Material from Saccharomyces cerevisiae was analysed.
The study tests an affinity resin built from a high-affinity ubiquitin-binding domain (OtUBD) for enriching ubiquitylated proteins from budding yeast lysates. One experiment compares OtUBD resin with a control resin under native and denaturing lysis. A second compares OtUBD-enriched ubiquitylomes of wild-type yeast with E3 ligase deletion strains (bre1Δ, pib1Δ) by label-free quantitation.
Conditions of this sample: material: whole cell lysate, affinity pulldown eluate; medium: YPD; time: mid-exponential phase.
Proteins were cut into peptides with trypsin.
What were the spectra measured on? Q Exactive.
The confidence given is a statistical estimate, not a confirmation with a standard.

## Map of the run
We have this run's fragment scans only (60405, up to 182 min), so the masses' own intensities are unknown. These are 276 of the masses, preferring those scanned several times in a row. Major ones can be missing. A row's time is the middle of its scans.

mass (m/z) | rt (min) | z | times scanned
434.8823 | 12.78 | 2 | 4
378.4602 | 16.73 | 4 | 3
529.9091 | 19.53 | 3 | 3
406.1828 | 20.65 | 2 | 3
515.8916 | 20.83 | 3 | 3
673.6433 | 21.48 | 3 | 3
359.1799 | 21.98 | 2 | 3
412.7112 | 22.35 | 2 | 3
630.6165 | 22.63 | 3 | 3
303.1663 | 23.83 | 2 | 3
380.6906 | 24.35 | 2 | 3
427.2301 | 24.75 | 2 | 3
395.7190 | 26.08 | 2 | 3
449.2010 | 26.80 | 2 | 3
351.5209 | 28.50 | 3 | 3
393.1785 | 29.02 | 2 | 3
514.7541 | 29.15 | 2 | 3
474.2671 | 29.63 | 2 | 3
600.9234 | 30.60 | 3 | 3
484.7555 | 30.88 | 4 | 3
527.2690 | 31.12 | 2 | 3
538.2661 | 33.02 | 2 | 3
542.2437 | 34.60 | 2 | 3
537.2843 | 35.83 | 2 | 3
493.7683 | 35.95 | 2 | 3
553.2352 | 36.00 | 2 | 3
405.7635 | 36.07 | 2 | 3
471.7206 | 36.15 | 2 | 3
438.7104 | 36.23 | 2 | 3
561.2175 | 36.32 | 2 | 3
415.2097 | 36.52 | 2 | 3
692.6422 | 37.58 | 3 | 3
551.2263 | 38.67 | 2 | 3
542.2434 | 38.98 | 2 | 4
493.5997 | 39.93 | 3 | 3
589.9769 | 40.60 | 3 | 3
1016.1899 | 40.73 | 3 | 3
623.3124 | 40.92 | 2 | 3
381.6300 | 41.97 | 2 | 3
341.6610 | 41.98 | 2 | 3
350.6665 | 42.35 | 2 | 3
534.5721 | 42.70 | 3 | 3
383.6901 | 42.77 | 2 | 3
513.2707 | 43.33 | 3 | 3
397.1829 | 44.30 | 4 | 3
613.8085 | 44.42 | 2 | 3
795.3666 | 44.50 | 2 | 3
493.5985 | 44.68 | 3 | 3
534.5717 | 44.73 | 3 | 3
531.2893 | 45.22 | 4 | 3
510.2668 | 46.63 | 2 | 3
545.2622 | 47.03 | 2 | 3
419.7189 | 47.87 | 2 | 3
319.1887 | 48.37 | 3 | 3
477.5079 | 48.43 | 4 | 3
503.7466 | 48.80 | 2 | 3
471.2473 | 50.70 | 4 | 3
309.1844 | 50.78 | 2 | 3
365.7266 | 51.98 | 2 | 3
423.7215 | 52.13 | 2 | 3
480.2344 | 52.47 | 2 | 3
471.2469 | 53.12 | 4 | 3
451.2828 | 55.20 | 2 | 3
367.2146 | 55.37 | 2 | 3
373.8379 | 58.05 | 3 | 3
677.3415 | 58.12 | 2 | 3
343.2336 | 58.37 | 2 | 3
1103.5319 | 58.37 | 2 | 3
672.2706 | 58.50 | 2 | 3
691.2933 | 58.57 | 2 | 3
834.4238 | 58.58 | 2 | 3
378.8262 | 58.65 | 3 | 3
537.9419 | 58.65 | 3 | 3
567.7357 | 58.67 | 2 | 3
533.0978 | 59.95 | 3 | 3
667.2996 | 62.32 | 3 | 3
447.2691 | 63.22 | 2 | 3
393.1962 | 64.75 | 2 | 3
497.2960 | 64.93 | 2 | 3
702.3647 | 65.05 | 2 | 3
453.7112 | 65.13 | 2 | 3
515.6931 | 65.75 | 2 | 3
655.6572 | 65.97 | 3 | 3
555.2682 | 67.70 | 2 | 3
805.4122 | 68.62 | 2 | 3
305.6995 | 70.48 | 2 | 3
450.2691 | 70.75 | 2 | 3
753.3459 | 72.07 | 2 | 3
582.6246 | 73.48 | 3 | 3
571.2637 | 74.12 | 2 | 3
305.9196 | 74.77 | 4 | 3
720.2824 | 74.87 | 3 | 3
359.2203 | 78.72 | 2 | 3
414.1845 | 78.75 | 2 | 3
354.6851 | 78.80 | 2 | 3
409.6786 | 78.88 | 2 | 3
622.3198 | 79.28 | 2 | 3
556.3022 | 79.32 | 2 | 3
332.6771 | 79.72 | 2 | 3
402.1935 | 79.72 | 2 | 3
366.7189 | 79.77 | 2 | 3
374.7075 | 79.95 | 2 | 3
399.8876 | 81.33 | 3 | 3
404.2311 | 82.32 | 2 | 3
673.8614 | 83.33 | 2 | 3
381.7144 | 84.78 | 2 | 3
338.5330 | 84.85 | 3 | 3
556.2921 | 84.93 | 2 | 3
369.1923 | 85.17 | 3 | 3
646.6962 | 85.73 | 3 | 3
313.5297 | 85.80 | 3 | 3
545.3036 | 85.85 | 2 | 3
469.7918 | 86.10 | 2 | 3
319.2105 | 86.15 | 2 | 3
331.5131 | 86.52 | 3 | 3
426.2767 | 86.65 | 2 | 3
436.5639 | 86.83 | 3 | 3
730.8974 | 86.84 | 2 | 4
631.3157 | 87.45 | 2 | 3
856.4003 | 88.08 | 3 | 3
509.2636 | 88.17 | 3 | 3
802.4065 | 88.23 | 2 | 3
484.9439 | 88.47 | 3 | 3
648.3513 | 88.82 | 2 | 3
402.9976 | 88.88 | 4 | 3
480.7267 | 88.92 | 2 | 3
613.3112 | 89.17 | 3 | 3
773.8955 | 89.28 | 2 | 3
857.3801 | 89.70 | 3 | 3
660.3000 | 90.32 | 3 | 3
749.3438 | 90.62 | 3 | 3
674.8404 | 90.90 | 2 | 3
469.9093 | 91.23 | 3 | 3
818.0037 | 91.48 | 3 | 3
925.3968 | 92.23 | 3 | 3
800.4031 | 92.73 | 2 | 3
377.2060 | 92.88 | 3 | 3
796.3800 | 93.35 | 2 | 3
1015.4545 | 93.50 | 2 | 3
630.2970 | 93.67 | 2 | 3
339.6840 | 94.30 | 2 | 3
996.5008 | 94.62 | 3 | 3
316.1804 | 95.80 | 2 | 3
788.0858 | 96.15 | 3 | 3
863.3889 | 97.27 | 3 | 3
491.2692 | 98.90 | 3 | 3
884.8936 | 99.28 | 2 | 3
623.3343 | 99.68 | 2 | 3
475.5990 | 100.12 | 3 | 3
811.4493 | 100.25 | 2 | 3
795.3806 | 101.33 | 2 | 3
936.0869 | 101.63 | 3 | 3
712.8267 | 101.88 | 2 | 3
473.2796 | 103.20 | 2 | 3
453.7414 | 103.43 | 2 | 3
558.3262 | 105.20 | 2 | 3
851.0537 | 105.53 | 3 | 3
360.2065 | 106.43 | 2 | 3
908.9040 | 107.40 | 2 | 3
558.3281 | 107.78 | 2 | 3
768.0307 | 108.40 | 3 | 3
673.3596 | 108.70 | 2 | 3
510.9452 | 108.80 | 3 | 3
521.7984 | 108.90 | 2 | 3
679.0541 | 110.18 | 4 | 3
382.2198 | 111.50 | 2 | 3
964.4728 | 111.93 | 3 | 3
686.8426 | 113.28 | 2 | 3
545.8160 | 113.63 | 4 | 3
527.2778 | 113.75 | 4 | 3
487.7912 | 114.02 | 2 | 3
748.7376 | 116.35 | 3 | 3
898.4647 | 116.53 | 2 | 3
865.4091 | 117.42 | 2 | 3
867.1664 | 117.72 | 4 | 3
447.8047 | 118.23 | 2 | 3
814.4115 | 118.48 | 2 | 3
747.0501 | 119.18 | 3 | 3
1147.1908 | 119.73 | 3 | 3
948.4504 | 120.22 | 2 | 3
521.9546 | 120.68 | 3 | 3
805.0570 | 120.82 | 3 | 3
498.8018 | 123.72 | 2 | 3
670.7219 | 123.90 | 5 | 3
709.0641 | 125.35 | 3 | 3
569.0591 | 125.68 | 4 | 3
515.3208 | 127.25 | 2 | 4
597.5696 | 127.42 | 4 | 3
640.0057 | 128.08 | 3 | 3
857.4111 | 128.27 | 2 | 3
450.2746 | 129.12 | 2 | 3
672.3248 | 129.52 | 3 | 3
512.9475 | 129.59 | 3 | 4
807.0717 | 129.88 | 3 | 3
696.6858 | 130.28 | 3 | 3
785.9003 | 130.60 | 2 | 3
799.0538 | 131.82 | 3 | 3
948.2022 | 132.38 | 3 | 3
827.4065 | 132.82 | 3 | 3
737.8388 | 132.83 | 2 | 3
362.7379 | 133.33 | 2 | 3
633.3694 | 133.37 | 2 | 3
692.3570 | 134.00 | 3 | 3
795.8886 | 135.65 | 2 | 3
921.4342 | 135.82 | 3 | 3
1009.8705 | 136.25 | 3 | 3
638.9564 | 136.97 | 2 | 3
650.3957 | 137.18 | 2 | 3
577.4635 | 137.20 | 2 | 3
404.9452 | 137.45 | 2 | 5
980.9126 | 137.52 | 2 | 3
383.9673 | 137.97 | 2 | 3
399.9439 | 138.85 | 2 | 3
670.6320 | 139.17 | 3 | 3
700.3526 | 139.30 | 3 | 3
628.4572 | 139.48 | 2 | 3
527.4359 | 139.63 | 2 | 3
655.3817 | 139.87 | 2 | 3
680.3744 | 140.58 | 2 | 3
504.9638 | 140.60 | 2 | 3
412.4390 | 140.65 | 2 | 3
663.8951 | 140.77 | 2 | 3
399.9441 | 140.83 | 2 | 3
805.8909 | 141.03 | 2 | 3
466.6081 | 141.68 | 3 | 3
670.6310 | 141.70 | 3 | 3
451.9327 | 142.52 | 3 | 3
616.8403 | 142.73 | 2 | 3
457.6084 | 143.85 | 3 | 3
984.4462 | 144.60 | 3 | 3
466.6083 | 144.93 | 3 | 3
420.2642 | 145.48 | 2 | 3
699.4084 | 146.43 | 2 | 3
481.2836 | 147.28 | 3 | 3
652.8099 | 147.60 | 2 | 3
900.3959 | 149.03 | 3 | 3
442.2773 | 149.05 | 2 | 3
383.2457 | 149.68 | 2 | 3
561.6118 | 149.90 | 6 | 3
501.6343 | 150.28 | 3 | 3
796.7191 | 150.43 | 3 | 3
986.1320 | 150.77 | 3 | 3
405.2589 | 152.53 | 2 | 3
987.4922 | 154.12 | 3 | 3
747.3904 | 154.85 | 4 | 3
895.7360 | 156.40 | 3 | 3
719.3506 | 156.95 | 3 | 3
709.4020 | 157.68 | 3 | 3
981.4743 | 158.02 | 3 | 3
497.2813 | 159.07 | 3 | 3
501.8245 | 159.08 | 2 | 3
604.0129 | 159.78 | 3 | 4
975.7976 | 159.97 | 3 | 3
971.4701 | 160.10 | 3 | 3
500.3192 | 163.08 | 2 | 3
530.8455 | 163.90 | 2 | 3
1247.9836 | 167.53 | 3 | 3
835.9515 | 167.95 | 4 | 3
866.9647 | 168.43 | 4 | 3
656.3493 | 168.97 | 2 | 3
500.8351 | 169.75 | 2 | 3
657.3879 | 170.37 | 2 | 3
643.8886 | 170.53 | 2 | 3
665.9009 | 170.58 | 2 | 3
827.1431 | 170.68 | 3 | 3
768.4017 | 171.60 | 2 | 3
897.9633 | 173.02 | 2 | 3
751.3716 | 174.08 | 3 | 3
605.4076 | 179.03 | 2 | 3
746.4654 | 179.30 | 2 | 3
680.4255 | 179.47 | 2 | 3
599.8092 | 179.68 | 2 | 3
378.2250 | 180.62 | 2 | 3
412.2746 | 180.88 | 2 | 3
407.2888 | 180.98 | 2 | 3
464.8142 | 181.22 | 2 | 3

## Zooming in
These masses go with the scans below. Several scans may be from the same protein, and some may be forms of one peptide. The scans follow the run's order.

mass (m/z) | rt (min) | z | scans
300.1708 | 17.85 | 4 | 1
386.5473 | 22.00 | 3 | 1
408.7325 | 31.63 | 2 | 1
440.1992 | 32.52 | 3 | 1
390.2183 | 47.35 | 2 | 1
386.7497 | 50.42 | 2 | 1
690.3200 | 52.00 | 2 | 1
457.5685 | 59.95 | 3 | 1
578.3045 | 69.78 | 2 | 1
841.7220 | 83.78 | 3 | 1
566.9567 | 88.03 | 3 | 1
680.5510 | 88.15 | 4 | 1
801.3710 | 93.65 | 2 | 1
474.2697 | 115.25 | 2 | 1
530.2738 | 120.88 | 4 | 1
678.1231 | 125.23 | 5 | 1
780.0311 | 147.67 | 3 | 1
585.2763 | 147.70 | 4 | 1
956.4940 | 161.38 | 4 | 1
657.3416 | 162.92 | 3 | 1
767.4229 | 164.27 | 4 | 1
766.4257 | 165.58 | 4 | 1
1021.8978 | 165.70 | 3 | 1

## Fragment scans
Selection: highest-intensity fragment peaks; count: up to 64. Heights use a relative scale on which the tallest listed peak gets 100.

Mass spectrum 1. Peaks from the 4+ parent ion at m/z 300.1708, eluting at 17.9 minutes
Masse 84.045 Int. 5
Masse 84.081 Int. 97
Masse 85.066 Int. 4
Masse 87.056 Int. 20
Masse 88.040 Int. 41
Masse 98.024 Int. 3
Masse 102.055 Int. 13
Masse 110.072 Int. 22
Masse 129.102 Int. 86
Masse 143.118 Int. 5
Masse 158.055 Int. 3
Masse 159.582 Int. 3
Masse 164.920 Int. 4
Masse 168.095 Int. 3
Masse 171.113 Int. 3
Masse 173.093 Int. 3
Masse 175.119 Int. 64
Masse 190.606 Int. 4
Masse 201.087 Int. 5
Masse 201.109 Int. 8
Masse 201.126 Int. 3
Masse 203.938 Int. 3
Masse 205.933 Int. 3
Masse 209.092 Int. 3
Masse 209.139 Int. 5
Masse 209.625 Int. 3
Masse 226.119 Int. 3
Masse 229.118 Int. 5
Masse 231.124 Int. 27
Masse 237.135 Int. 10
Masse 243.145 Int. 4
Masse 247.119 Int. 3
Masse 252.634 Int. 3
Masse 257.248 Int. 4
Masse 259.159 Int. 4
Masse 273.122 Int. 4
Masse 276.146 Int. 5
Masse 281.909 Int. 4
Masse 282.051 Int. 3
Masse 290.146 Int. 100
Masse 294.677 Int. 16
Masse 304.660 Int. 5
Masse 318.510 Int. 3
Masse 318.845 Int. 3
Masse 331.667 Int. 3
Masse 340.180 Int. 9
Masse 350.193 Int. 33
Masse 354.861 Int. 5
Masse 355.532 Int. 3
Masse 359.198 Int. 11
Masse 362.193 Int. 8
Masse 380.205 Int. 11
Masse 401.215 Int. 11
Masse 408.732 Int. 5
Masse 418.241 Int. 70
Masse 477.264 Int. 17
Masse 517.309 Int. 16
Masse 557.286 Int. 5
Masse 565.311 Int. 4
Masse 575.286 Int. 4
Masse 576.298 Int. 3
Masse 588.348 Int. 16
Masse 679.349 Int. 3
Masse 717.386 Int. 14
Hits:
- NKHVEAVKDR isolated at M+2 (confident)
Protein: ATP synthase subunit 4, mitochondrial (ATP4, P05626)
Labelled peaks:
y1+	175.119
y2+	290.146
y3+	418.241
y3++	209.625
y4+	517.309
y4++	259.159
y5+	588.348
y5++	294.677
y6+	717.386
y6++	359.198
y7++	408.732
y8++	477.264
y8+++	318.510
b2+	243.145
b3+	380.205
b3++	190.606
b5++	304.660
b6+	679.349
b6++	340.180
y2-NH3+	273.122
y3-NH3+	401.215
y3-NH3++	201.109
y6-H2O++	350.193
b2-NH3+	226.119
b3-H2O+	362.193
b6-NH3++	331.667
a1+	87.056
internal-AV-CO	143.118
internal-AV	171.113
internal-EA-CO	173.093
internal-EA	201.087
internal-HV-CO	209.139
internal-VE	229.118
internal-HV	237.135
imm. E-H2O	84.045
imm. K-NH3	84.081
imm. D	88.040
imm. E	102.055
imm. H	110.072
y8+++ M+1	318.845

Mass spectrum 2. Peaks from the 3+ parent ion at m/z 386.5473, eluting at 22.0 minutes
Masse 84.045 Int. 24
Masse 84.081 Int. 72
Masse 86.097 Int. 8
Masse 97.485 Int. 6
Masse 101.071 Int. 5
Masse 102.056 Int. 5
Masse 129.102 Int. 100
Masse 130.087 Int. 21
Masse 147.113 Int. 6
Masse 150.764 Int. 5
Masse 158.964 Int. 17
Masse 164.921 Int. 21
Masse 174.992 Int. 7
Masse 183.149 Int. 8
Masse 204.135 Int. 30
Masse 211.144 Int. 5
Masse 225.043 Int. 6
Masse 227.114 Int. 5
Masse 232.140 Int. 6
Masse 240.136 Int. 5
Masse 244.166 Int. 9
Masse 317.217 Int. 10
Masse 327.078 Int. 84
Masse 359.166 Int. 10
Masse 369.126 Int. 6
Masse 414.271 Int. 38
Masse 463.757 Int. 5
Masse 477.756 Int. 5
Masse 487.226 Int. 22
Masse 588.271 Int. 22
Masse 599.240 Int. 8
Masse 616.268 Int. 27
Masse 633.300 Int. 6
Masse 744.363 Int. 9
Hits:
- SRDQEKPLGK (confident)
Protein: Suppressor of lethality of KEX2 GAS1 double null mutant protein 1 (SKG1, P36169)
Labelled peaks:
y1+	147.113
y2+	204.135
y3+	317.217
y4+	414.271
b3+	359.166
b4+	487.226
b5+	616.268
b6+	744.363
b8++	477.756
y1-H2O+	129.102
y1-NH3+	130.087
b2-NH3+	227.114
b5-NH3+	599.240
a5+	588.271
imm. E-H2O	84.045
imm. K-NH3	84.081
imm. L/I	86.097
imm. Q	101.071
imm. E	102.056

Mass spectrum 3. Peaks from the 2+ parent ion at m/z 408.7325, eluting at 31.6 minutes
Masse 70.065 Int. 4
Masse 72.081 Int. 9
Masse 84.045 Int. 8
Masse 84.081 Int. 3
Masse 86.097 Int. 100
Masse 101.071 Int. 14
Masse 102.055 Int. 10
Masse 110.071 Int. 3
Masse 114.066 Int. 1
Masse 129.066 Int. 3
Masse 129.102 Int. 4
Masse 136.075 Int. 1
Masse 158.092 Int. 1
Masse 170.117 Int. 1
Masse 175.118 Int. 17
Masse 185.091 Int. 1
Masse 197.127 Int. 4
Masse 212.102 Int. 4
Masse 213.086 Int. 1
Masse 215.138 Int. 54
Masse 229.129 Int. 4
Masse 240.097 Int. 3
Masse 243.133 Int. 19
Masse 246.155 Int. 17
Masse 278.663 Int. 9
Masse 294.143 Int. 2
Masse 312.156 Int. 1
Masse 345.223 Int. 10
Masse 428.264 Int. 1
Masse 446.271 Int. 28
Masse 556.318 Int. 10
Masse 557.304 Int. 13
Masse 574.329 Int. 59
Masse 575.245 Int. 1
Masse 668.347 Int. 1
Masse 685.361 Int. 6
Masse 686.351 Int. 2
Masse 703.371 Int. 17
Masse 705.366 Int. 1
Hits:
- LEQTVAR (confident)
Protein: Low specificity L-threonine aldolase (GLY1, P37303)
Labelled peaks:
y1+	175.118
y2+	246.155
y3+	345.223
y4+	446.271
y5+	574.329
y6+	703.371
b2+	243.133
y1-NH3+	158.092
y2-NH3+	229.129
y4-H2O+	428.264
y5-H2O+	556.318
y5-NH3+	557.304
y5-H2O++	278.663
y6-H2O+	685.361
y6-NH3+	686.351
a2+	215.138
imm. V	72.081
imm. E-H2O	84.045
imm. L/I	86.097
imm. Q	101.071
imm. E	102.055

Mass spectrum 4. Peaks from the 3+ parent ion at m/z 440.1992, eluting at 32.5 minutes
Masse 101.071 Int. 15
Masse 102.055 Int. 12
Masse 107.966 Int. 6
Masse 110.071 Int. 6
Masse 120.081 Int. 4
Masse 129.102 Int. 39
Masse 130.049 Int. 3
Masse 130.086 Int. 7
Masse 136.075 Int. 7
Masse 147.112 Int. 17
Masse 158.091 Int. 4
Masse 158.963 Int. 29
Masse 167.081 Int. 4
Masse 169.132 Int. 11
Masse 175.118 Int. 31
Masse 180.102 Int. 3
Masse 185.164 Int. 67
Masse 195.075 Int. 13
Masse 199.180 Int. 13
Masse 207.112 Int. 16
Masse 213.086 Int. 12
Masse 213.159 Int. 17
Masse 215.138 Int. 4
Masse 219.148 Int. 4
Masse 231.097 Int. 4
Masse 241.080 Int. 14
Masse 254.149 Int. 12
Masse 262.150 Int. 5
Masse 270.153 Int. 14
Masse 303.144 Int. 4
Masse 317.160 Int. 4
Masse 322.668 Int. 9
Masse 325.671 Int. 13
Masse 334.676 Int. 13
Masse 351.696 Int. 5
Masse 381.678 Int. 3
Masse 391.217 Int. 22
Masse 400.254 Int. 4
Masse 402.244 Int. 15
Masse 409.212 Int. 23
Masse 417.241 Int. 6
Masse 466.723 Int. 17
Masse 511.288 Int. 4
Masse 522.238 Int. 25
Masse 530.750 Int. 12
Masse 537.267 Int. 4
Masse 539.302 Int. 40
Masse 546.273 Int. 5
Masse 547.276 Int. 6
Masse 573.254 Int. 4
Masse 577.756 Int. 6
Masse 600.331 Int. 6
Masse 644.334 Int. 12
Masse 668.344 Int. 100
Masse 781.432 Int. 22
Hits:
- EEQDDRELER (confident)
Protein: Suppressor of lethality of KEX2 GAS1 double null mutant protein 1 (SKG1, P36169)
Labelled peaks:
y1+	175.118
y3+	417.241
y5++	351.696
y6++	409.212
y7++	466.723
y8++	530.750
y1-NH3+	158.091
y8-NH3++	522.238
b2-H2O+	241.080
a1+	102.055
a2+	231.097
imm. Q	101.071

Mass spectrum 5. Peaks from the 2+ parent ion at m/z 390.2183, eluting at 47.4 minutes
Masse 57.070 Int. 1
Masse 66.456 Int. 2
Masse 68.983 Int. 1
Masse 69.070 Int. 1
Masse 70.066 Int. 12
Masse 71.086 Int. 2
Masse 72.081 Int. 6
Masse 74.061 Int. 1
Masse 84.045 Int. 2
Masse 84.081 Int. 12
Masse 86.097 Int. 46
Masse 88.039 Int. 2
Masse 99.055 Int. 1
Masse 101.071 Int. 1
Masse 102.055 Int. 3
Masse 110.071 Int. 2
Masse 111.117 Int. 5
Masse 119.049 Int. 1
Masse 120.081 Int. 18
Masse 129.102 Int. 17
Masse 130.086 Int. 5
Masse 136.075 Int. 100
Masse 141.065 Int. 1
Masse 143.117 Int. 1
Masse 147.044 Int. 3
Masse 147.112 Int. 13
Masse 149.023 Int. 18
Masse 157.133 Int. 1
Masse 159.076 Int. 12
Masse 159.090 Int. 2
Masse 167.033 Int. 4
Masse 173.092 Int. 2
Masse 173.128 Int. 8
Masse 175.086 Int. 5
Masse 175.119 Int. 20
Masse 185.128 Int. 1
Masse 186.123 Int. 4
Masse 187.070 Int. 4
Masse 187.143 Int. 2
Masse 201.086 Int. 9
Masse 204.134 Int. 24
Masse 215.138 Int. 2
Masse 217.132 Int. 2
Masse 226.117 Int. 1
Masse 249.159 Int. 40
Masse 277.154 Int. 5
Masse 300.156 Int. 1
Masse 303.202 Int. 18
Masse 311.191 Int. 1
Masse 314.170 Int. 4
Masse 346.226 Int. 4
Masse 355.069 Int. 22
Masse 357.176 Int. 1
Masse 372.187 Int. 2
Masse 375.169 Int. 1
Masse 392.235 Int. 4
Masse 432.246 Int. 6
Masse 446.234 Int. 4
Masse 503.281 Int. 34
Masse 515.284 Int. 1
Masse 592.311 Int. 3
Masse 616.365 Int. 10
Hits:
- YLAEVGK (confident)
Protein: High-affinity hexose transporter HXT7 (HXT7, P39004) (or a close relative)
Labelled peaks:
y1+	147.112
y2+	204.134
y3+	303.202
y4+	432.246
y5+	503.281
y6+	616.365
b2+	277.154
y1-H2O+	129.102
y1-NH3+	130.086
y2-H2O+	186.123
a2+	249.159
internal-LA-CO	157.133
internal-AE-CO	173.092
internal-LA	185.128
internal-AE	201.086
internal-AEV	300.156
internal-LAE	314.170
internal-AEVG	357.176
imm. V	72.081
imm. E-H2O	84.045
imm. K-NH3	84.081
imm. L/I	86.097
imm. E	102.055
imm. Y	136.075

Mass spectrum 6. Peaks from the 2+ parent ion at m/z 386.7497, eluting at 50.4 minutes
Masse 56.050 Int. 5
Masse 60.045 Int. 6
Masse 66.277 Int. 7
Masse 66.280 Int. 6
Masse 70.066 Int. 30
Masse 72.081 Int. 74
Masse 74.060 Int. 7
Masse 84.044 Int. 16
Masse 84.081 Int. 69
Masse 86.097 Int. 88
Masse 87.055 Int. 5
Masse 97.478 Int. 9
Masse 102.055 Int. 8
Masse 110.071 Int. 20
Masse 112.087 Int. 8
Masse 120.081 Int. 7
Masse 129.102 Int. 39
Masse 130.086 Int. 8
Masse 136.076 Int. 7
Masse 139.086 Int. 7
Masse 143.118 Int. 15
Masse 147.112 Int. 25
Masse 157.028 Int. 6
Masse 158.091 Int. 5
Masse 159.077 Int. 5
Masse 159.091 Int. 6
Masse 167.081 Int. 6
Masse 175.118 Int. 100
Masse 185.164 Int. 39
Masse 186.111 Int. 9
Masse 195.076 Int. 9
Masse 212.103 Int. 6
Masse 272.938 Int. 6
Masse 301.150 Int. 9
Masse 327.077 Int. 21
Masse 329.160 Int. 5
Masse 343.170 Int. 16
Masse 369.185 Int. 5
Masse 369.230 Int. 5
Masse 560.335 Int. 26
Hits: no confident match

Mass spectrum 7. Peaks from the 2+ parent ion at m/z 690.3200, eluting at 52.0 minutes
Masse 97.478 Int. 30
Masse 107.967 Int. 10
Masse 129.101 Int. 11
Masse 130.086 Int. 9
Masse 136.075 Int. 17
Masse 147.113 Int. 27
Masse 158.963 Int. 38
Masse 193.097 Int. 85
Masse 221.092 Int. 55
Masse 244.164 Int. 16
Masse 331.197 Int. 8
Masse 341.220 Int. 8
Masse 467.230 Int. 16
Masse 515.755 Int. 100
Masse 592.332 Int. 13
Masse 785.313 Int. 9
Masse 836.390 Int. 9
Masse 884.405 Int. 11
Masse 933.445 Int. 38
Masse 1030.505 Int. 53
Hits:
- GYEPPDESSTAVK (confident)
Protein: U2 snRNP component HSH155 (HSH155, P49955)
Labelled peaks:
y1+	147.113
y6+	592.332
y9+	933.445
y9++	467.230
y10+	1030.505
y10++	515.755
b2+	221.092
y1-H2O+	129.101
y1-NH3+	130.086
a2+	193.097
imm. Y	136.075

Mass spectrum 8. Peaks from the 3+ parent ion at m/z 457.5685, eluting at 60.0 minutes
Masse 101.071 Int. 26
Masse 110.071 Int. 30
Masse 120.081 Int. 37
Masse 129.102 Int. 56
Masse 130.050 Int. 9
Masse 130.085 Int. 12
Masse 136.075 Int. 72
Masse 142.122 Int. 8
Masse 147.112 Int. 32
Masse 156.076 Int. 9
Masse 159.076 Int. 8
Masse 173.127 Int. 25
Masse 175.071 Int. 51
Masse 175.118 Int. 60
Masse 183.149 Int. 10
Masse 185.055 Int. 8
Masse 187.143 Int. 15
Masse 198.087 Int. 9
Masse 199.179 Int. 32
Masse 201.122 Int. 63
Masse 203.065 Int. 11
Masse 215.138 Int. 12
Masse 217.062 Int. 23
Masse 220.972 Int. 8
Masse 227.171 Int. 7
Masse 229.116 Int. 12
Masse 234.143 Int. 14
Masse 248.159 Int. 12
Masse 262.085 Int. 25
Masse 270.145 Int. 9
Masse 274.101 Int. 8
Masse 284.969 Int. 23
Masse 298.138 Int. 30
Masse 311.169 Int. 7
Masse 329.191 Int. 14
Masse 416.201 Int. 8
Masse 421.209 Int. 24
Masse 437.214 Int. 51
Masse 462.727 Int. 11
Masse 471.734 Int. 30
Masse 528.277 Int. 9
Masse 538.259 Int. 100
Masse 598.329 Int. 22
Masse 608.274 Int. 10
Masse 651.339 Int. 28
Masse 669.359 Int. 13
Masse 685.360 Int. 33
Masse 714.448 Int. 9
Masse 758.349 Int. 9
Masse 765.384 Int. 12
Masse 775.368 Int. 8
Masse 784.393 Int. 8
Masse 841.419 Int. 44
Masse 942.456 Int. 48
Hits:
- DSIITGDAHNISK (confident)
Protein: Cell wall integrity and stress response component 2 (WSC2, P53832)
Labelled peaks:
y1+	147.112
y2+	234.143
y5+	598.329
y6+	669.359
y7+	784.393
y8+	841.419
y8++	421.209
y9+	942.456
y9++	471.734
y10++	528.277
b2+	203.065
y1-H2O+	129.102
y1-NH3+	130.085
y9-H2O++	462.727
b2-H2O+	185.055
b3-H2O+	298.138
a2+	175.071
internal-TGD	274.101
imm. H	110.071

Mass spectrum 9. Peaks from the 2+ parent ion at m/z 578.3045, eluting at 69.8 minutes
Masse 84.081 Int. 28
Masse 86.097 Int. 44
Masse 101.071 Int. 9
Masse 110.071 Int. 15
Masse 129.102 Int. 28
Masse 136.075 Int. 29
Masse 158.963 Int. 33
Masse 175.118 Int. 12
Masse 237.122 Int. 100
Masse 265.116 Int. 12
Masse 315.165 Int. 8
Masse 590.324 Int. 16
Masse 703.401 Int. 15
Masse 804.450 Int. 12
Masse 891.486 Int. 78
Hits:
- TYSTLSQSLR (confident)
Protein: Inositol hexakisphosphate kinase 1 (KCS1, Q12494)
Labelled peaks:
y1+	175.118
y5+	590.324
y6+	703.401
y7+	804.450
y8+	891.486
b2+	265.116
a2+	237.122
imm. L/I	86.097
imm. Q	101.071
imm. Y	136.075

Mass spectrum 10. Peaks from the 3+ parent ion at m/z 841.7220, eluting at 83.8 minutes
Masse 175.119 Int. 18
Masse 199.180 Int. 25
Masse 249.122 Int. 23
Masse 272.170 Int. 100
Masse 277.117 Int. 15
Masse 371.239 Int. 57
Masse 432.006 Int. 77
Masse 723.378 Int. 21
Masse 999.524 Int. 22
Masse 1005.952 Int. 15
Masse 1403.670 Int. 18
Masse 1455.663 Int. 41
Hits:
- FEPDSDTQTVTSSENTQDAVVPR (fairly confident)
Protein: U2 snRNP component HSH155 (HSH155, P49955)
Labelled peaks:
y1+	175.119
y2+	272.170
y3+	371.239
y9+	999.524
y13+	1403.670
b2+	277.117
a2+	249.122

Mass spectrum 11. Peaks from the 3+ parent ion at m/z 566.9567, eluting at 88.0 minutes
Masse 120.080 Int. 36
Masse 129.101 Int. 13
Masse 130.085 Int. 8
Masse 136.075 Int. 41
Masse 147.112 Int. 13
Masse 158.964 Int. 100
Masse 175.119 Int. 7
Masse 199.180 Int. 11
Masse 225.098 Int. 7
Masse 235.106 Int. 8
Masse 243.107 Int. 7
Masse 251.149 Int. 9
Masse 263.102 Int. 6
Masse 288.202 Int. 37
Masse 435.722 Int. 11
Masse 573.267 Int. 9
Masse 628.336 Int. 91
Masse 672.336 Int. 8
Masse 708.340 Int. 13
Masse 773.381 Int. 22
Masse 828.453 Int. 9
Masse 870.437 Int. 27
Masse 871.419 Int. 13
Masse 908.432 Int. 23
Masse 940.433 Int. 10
Hits:
- SHQLGGQYSIPQDLR (fairly confident)
Protein: U2 snRNP component HSH155 (HSH155, P49955)
Labelled peaks:
y1+	175.119
y2+	288.202
y5+	628.336
y7+	828.453
b2+	225.098
b7+	708.340
b9-H2O+	940.433
internal-GGQ	243.107
imm. Y	136.075

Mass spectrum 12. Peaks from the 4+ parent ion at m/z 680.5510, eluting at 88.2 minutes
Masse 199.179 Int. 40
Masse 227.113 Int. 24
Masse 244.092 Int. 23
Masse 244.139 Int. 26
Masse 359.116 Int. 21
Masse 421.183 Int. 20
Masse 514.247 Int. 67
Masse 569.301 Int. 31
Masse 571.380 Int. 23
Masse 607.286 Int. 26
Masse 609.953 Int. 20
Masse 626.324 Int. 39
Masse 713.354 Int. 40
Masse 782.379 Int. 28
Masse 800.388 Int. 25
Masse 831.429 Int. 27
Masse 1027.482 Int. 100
Hits:
- SRPLDGSSTDNEMDWPQEHEM[Oxidation]IK isolated at M+1 (fairly confident)
Protein: Ribosome quality control complex subunit 2 (RQC2, Q12532)
Labelled peaks:
y8+	1027.482
y8++	514.247
y9++	607.286
b2+	244.139
b5+	569.301
b6+	626.324
b7+	713.354
b8+	800.388
b2-NH3+	227.113
b8-H2O+	782.379
internal-NE	244.092
internal-DNE	359.116

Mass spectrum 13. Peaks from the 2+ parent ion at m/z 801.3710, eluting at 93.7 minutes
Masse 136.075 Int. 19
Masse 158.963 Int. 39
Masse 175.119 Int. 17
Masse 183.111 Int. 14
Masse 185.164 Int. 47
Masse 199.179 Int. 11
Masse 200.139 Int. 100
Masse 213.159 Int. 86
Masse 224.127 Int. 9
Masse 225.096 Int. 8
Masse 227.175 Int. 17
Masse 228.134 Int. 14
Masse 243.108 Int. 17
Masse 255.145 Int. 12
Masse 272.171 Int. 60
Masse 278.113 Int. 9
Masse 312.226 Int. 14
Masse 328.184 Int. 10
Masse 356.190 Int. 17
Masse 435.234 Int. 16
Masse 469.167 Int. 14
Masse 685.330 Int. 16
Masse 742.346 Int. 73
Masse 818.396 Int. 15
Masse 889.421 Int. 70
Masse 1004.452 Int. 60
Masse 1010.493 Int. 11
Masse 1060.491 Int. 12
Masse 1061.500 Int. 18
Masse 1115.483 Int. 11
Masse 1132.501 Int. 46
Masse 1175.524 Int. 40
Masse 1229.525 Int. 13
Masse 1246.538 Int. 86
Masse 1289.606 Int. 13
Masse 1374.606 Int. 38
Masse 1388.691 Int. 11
Hits:
- NLQNQDFGSYYPR (confident)
Protein: Suppressor of lethality of KEX2 GAS1 double null mutant protein 1 (SKG1, P36169)
Labelled peaks:
y1+	175.119
y2+	272.171
y3+	435.234
y5+	685.330
y6+	742.346
y7+	889.421
y9+	1132.501
y10+	1246.538
y11+	1374.606
b2+	228.134
b3+	356.190
b9+	1004.452
y2-NH3+	255.145
y9-NH3+	1115.483
y10-NH3+	1229.525
a2+	200.139
internal-QN	243.108
imm. Y	136.075

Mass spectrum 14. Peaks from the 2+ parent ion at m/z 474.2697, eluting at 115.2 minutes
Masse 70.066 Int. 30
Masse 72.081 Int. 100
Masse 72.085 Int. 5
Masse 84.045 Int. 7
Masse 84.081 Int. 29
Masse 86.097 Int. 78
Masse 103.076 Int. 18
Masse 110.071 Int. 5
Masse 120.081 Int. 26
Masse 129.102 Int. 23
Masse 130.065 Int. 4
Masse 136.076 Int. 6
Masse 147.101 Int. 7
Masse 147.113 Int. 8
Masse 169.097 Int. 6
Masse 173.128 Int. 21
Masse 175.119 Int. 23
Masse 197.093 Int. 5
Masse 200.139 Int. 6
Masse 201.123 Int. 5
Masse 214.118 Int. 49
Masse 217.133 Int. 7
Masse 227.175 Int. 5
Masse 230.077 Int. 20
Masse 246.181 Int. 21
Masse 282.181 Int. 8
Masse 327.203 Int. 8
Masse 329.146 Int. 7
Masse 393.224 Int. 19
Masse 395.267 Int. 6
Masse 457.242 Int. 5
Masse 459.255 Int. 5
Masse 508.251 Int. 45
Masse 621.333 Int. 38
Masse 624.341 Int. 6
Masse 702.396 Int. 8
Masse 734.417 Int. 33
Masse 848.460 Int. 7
Hits:
- VNLIDFAR (confident)
Protein: Inositol hexakisphosphate kinase 1 (KCS1, Q12494)
Labelled peaks:
y1+	175.119
y3+	393.224
y4+	508.251
y5+	621.333
y6+	734.417
y7+	848.460
b2+	214.118
b3+	327.203
b2-NH3+	197.093
internal-LI	227.175
imm. V	72.081
imm. L/I	86.097
imm. F	120.081

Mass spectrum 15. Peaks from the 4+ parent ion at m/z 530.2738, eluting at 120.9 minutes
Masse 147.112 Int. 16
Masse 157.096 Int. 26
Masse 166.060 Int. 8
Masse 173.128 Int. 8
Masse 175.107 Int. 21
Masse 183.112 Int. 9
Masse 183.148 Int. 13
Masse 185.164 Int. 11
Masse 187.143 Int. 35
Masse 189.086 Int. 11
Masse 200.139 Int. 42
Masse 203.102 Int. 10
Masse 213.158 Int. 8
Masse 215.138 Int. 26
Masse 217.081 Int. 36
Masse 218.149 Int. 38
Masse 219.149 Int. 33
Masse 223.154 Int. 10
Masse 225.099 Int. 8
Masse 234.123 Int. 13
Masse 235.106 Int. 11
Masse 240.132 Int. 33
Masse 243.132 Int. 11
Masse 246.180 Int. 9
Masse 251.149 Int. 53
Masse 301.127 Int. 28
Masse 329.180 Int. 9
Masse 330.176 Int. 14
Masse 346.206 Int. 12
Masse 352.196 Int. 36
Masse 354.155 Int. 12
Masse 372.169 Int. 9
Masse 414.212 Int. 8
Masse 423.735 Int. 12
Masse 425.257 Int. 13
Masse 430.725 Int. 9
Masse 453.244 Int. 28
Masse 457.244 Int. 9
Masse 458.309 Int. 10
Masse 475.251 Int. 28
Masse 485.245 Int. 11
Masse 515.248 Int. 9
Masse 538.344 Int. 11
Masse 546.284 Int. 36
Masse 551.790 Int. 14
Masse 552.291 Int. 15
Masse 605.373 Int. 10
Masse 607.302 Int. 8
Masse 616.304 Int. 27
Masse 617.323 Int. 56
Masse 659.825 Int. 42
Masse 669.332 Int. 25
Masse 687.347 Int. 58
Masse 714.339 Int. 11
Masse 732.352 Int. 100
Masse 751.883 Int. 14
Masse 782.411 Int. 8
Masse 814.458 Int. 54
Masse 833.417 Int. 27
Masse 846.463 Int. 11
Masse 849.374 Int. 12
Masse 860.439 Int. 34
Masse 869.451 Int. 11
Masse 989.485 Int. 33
Hits:
- TTLHYALSELEKDAAEQAK (confident)
Protein: Hypoxanthine-guanine phosphoribosyltransferase (HPT1, Q04178)
Labelled peaks:
y1+	147.112
y2+	218.149
y3+	346.206
y4+	475.251
y5+	546.284
y6+	617.323
y7+	732.352
y8+	860.439
y8++	430.725
y9+	989.485
y10++	551.790
y12++	659.825
y14++	751.883
y15++	833.417
b2+	203.102
b4+	453.244
b5+	616.304
b6+	687.347
y2-H2O+	200.139
y3-NH3+	329.180
y4-H2O+	457.244
y7-H2O+	714.339
y11-H2O++	607.302
b6-H2O+	669.332
b7-H2O+	782.411
b8-H2O+	869.451
a2+	175.107
internal-TL-CO	187.143
internal-SE-CO	189.086
internal-TL	215.138
internal-SE	217.081
internal-LH-CO	223.154
internal-YA	235.106
internal-EL	243.132
internal-LH	251.149
internal-HY	301.127
internal-TLH	352.196
internal-LHY	414.212
internal-LHYA	485.245
y10++ M+1	552.291

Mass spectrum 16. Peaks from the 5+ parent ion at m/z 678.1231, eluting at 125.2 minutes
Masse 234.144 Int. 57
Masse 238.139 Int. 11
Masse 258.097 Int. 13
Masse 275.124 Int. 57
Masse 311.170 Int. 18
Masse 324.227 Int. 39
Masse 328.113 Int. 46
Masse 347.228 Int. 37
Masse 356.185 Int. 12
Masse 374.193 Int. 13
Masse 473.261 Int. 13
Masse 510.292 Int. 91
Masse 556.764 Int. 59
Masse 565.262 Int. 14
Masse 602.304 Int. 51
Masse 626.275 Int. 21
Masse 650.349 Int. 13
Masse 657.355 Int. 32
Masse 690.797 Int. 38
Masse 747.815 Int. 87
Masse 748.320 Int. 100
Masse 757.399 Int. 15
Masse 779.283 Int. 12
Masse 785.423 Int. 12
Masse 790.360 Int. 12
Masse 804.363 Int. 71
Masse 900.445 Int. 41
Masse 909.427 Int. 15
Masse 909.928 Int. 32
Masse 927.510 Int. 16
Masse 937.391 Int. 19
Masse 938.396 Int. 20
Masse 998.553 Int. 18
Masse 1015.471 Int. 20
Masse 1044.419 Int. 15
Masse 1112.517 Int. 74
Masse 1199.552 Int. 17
Hits:
- HHVVEPHDANDENLPLLADASPDDQFYISK (confident)
Protein: Low-affinity phosphate transporter PHO91 (PHO91, P27514)
Labelled peaks:
y2+	234.144
y3+	347.228
y4+	510.292
y5+	657.355
y6+	785.423
y7+	900.445
y8+	1015.471
y9+	1112.517
y9++	556.764
y10+	1199.552
b2+	275.124
b3+	374.193
b4+	473.261
b5+	602.304
b11++	626.275
b12++	690.797
b13++	747.815
b14++	804.363
b16++	909.427
b3-H2O+	356.185
internal-LPL	324.227
internal-PDD	328.113
b13++ M+1	748.320
b16++ M+1	909.928

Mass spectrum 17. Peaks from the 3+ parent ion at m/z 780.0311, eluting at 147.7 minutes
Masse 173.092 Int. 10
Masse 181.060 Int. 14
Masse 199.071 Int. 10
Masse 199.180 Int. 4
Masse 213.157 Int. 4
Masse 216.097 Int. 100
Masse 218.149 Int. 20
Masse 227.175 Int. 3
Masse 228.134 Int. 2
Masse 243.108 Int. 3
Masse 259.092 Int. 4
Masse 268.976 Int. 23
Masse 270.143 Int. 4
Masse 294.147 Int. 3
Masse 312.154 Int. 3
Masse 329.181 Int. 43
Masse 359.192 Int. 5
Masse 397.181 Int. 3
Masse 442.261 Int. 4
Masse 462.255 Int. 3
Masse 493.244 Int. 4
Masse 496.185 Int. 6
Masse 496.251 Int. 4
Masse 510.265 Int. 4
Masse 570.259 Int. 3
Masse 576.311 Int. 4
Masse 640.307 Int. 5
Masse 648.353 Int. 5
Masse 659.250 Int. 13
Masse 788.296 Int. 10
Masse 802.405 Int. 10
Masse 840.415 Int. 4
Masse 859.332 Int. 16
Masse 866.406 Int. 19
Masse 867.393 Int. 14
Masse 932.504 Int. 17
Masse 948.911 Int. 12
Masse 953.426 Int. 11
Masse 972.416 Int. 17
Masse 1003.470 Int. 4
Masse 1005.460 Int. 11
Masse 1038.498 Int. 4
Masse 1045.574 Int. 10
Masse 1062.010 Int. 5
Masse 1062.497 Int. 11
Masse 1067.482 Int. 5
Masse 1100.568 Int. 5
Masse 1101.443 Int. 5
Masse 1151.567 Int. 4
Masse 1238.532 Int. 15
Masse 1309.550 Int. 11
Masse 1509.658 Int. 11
Hits:
- SQLLYSHSLAHELAEYC[Methylthio]EAK (confident)
Protein: Low specificity L-threonine aldolase (GLY1, P37303)
Labelled peaks:
y2+	218.149
y4+	496.185
y5+	659.250
y6+	788.296
y7+	859.332
y8+	972.416
y9+	1101.443
y10+	1238.532
y11+	1309.550
y13+	1509.658
y15++	867.393
y16++	948.911
y17++	1005.460
y18++	1062.010
b2+	216.097
b3+	329.181
b4+	442.261
b10+	1100.568
b15++	840.415
b2-NH3+	199.071
b3-NH3+	312.154
internal-LL-CO	199.180
internal-LL	227.175

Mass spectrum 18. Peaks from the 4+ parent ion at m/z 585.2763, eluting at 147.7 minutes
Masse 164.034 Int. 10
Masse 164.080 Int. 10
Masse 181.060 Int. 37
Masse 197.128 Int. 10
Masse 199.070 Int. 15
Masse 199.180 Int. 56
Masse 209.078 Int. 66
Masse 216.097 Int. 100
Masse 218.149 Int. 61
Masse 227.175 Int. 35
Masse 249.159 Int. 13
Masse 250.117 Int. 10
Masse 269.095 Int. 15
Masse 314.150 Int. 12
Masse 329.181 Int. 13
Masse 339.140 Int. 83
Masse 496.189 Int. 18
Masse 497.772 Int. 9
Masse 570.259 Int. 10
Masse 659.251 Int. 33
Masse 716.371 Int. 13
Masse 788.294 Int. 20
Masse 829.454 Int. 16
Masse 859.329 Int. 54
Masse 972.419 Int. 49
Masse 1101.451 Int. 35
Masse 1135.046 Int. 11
Same neutral mass as scan 17, at another charge and at about the same time. Shared peaks include scan 17's b3+, y2+, y4+, y5+, y6+, y7+, y8+ and y9+.
Hits:
- SQLLYSHSLAHELAEYC[Methylthio]EAK (fairly confident)
Protein: Low specificity L-threonine aldolase (GLY1, P37303)
Labelled peaks:
y2+	218.149
y4+	496.189
y5+	659.251
y6+	788.294
y7+	859.329
y8+	972.419
y9+	1101.451
b2+	216.097
b3+	329.181
b2-NH3+	199.070
internal-LL-CO	199.180
internal-LL	227.175

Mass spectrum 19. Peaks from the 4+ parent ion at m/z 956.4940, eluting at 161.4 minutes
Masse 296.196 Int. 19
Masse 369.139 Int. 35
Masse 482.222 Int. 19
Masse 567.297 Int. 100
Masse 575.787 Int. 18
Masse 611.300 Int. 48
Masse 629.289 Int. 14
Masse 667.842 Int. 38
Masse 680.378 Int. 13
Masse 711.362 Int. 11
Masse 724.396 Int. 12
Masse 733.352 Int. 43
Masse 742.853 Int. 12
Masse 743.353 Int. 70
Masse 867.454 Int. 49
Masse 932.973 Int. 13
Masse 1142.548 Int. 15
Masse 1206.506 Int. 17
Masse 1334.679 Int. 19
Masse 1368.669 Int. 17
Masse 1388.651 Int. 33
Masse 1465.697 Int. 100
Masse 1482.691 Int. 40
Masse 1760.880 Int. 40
Hits:
- AHVYTHEAAGLAILSQAMVVPVVPSN[Deamidated]GDYLTLEDIK (tentative)
Protein: Low specificity L-threonine aldolase (GLY1, P37303), if the peptide is right
Labelled peaks:
y12+	1368.669
y13+	1465.697
y13++	733.352
y16+	1760.880
b11++	575.787
b12++	611.300
b13+	1334.679
b13++	667.842
b14++	724.396
b17++	867.454
b18++	932.973
internal-VVP	296.196

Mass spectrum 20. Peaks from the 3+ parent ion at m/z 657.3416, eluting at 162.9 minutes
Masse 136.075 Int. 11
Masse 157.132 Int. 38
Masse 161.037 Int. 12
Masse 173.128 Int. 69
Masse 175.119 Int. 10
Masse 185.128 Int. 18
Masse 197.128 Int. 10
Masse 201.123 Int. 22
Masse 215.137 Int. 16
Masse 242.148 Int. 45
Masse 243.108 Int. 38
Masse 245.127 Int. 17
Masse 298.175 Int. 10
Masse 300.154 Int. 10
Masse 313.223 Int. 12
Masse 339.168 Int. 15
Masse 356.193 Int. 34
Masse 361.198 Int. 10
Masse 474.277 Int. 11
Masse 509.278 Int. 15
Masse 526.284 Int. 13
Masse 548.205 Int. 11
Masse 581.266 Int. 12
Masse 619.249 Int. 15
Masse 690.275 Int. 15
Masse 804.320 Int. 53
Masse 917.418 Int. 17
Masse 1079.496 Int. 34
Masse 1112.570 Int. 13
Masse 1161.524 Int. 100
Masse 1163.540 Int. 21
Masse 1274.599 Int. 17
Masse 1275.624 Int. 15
Hits:
- ALGVNQLLPFINAAC[Methylthio]HSR (confident)
Protein: U2 snRNP component HSH155 (HSH155, P49955)
Labelled peaks:
y1+	175.119
y4+	548.205
y5+	619.249
y6+	690.275
y7+	804.320
y10+	1161.524
y10++	581.266
y11+	1274.599
b2+	185.128
b3+	242.148
y2-NH3+	245.127
a2+	157.132
internal-NQ	243.108
internal-NQL	356.193

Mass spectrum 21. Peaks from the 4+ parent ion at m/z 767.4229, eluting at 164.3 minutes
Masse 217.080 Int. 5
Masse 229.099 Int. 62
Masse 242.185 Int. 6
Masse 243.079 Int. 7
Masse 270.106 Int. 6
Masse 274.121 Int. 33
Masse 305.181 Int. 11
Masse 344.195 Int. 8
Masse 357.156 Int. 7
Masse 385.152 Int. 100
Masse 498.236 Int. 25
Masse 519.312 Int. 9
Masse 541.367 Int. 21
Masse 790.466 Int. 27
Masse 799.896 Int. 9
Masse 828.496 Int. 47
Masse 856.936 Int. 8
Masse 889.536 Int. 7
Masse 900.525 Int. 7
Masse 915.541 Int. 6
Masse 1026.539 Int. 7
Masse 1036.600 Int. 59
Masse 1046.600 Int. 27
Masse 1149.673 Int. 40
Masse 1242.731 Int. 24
Hits:
- SELKPSLDKGDVVDDIIPVFAPW[Trp->Kynurenin]PALLK (tentative)
Protein: Ribosome quality control complex subunit 2 (RQC2, Q12532), if the peptide is right
Labelled peaks:
y5+	541.367
y7+	828.496
y9+	1046.600
y11+	1242.731
b2+	217.080
b15++	799.896
y2-H2O+	242.185
y19-NH3++	1026.539
internal-PVF	344.195

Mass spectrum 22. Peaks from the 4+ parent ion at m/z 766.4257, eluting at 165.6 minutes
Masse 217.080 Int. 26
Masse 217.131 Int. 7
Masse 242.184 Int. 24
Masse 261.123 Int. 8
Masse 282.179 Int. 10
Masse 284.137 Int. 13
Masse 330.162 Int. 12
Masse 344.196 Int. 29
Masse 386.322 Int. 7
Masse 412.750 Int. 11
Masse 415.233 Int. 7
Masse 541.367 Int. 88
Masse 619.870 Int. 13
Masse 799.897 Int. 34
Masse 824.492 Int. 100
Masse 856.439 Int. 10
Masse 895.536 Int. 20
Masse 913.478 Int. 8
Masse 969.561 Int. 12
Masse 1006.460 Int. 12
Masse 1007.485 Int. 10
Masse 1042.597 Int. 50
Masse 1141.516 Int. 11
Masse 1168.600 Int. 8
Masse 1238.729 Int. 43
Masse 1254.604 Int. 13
Hits:
- SELKPSLDKGDVVDDIIPVFAPWPALLK (fairly confident)
Protein: Ribosome quality control complex subunit 2 (RQC2, Q12532)
Labelled peaks:
y5+	541.367
y7+	824.492
y7++	412.750
y8+	895.536
y9+	1042.597
y11+	1238.729
y11++	619.870
b2+	217.080
b3+	330.162
b15++	799.897
b16++	856.439
b22++	1168.600
y2-H2O+	242.184
internal-PAL	282.179
internal-PW	284.137
internal-PVF	344.196
internal-PVFA	415.233

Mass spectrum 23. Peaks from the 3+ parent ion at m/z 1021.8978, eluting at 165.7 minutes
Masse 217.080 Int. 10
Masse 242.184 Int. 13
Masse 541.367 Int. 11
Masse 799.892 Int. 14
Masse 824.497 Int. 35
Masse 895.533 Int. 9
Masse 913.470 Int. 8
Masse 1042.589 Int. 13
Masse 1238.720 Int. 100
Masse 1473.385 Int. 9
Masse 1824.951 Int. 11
Hits:
- SELKPSLDKGDVVDDIIPVFAPWPALLK isolated at M+1 (fairly confident)
Protein: Ribosome quality control complex subunit 2 (RQC2, Q12532)
Labelled peaks:
y5+	541.367
y7+	824.497
y8+	895.533
y11+	1238.720
b2+	217.080
b15++	799.892
b17+	1824.951
y2-H2O+	242.184

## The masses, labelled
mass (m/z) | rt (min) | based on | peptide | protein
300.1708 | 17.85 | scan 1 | NKHVEAVKDR isolated at M+2 | ATP4
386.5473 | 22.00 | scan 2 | SRDQEKPLGK | SKG1
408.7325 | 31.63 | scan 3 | LEQTVAR | GLY1
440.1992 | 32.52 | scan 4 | EEQDDRELER | SKG1
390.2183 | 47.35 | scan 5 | YLAEVGK | HXT7 (or a close relative)
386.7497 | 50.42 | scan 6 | unassigned | -
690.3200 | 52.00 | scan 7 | GYEPPDESSTAVK | HSH155
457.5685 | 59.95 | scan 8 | DSIITGDAHNISK | WSC2
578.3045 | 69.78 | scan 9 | TYSTLSQSLR | KCS1
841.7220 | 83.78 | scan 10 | FEPDSDTQTVTSSENTQDAVVPR | HSH155
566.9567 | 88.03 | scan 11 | SHQLGGQYSIPQDLR | HSH155
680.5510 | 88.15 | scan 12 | SRPLDGSSTDNEMDWPQEHEM[Oxidation]IK isolated at M+1 | RQC2
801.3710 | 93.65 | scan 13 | NLQNQDFGSYYPR | SKG1
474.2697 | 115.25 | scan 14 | VNLIDFAR | KCS1
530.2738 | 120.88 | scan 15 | TTLHYALSELEKDAAEQAK | HPT1
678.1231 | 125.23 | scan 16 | HHVVEPHDANDENLPLLADASPDDQFYISK | PHO91
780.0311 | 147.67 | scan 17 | SQLLYSHSLAHELAEYC[Methylthio]EAK | GLY1
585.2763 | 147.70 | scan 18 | SQLLYSHSLAHELAEYC[Methylthio]EAK | GLY1
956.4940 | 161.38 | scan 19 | AHVYTHEAAGLAILSQAMVVPVVPSN[Deamidated]GDYLTLEDIK (uncertain) | GLY1, if the peptide is right
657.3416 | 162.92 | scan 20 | ALGVNQLLPFINAAC[Methylthio]HSR | HSH155
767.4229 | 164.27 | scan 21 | SELKPSLDKGDVVDDIIPVFAPW[Trp->Kynurenin]PALLK (only a guess) | RQC2, if the peptide is right
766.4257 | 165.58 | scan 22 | SELKPSLDKGDVVDDIIPVFAPWPALLK | RQC2
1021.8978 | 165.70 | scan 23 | SELKPSLDKGDVVDDIIPVFAPWPALLK isolated at M+1 | RQC2

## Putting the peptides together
- Scans 2, 4 and 13: 3 peptides of Suppressor of lethality of KEX2 GAS1 double null mutant protein 1 (SKG1, P36169). These scans cover residues 38-47, 101-110 and 223-235 of its 355 residues.
- Scans 3, 17 and 18: 2 peptides of Low specificity L-threonine aldolase (GLY1, P37303). These scans cover residues 52-58 and 264-283 of its 387 residues. Scan 19 may belong here too.
- Scans 7, 10, 11 and 20: 4 peptides of U2 snRNP component HSH155 (HSH155, P49955). These scans cover residues 16-30, 73-95, 105-117 and 307-324 of its 971 residues.
- Scans 9 and 14: 2 peptides of Inositol hexakisphosphate kinase 1 (KCS1, Q12494). These scans cover residues 260-269 and 911-918 of its 1050 residues.
- Scans 12, 22 and 23: 2 peptides of Ribosome quality control complex subunit 2 (RQC2, Q12532). These scans cover residues 922-949 and 976-998 of its 1038 residues. Scan 21 may belong here too.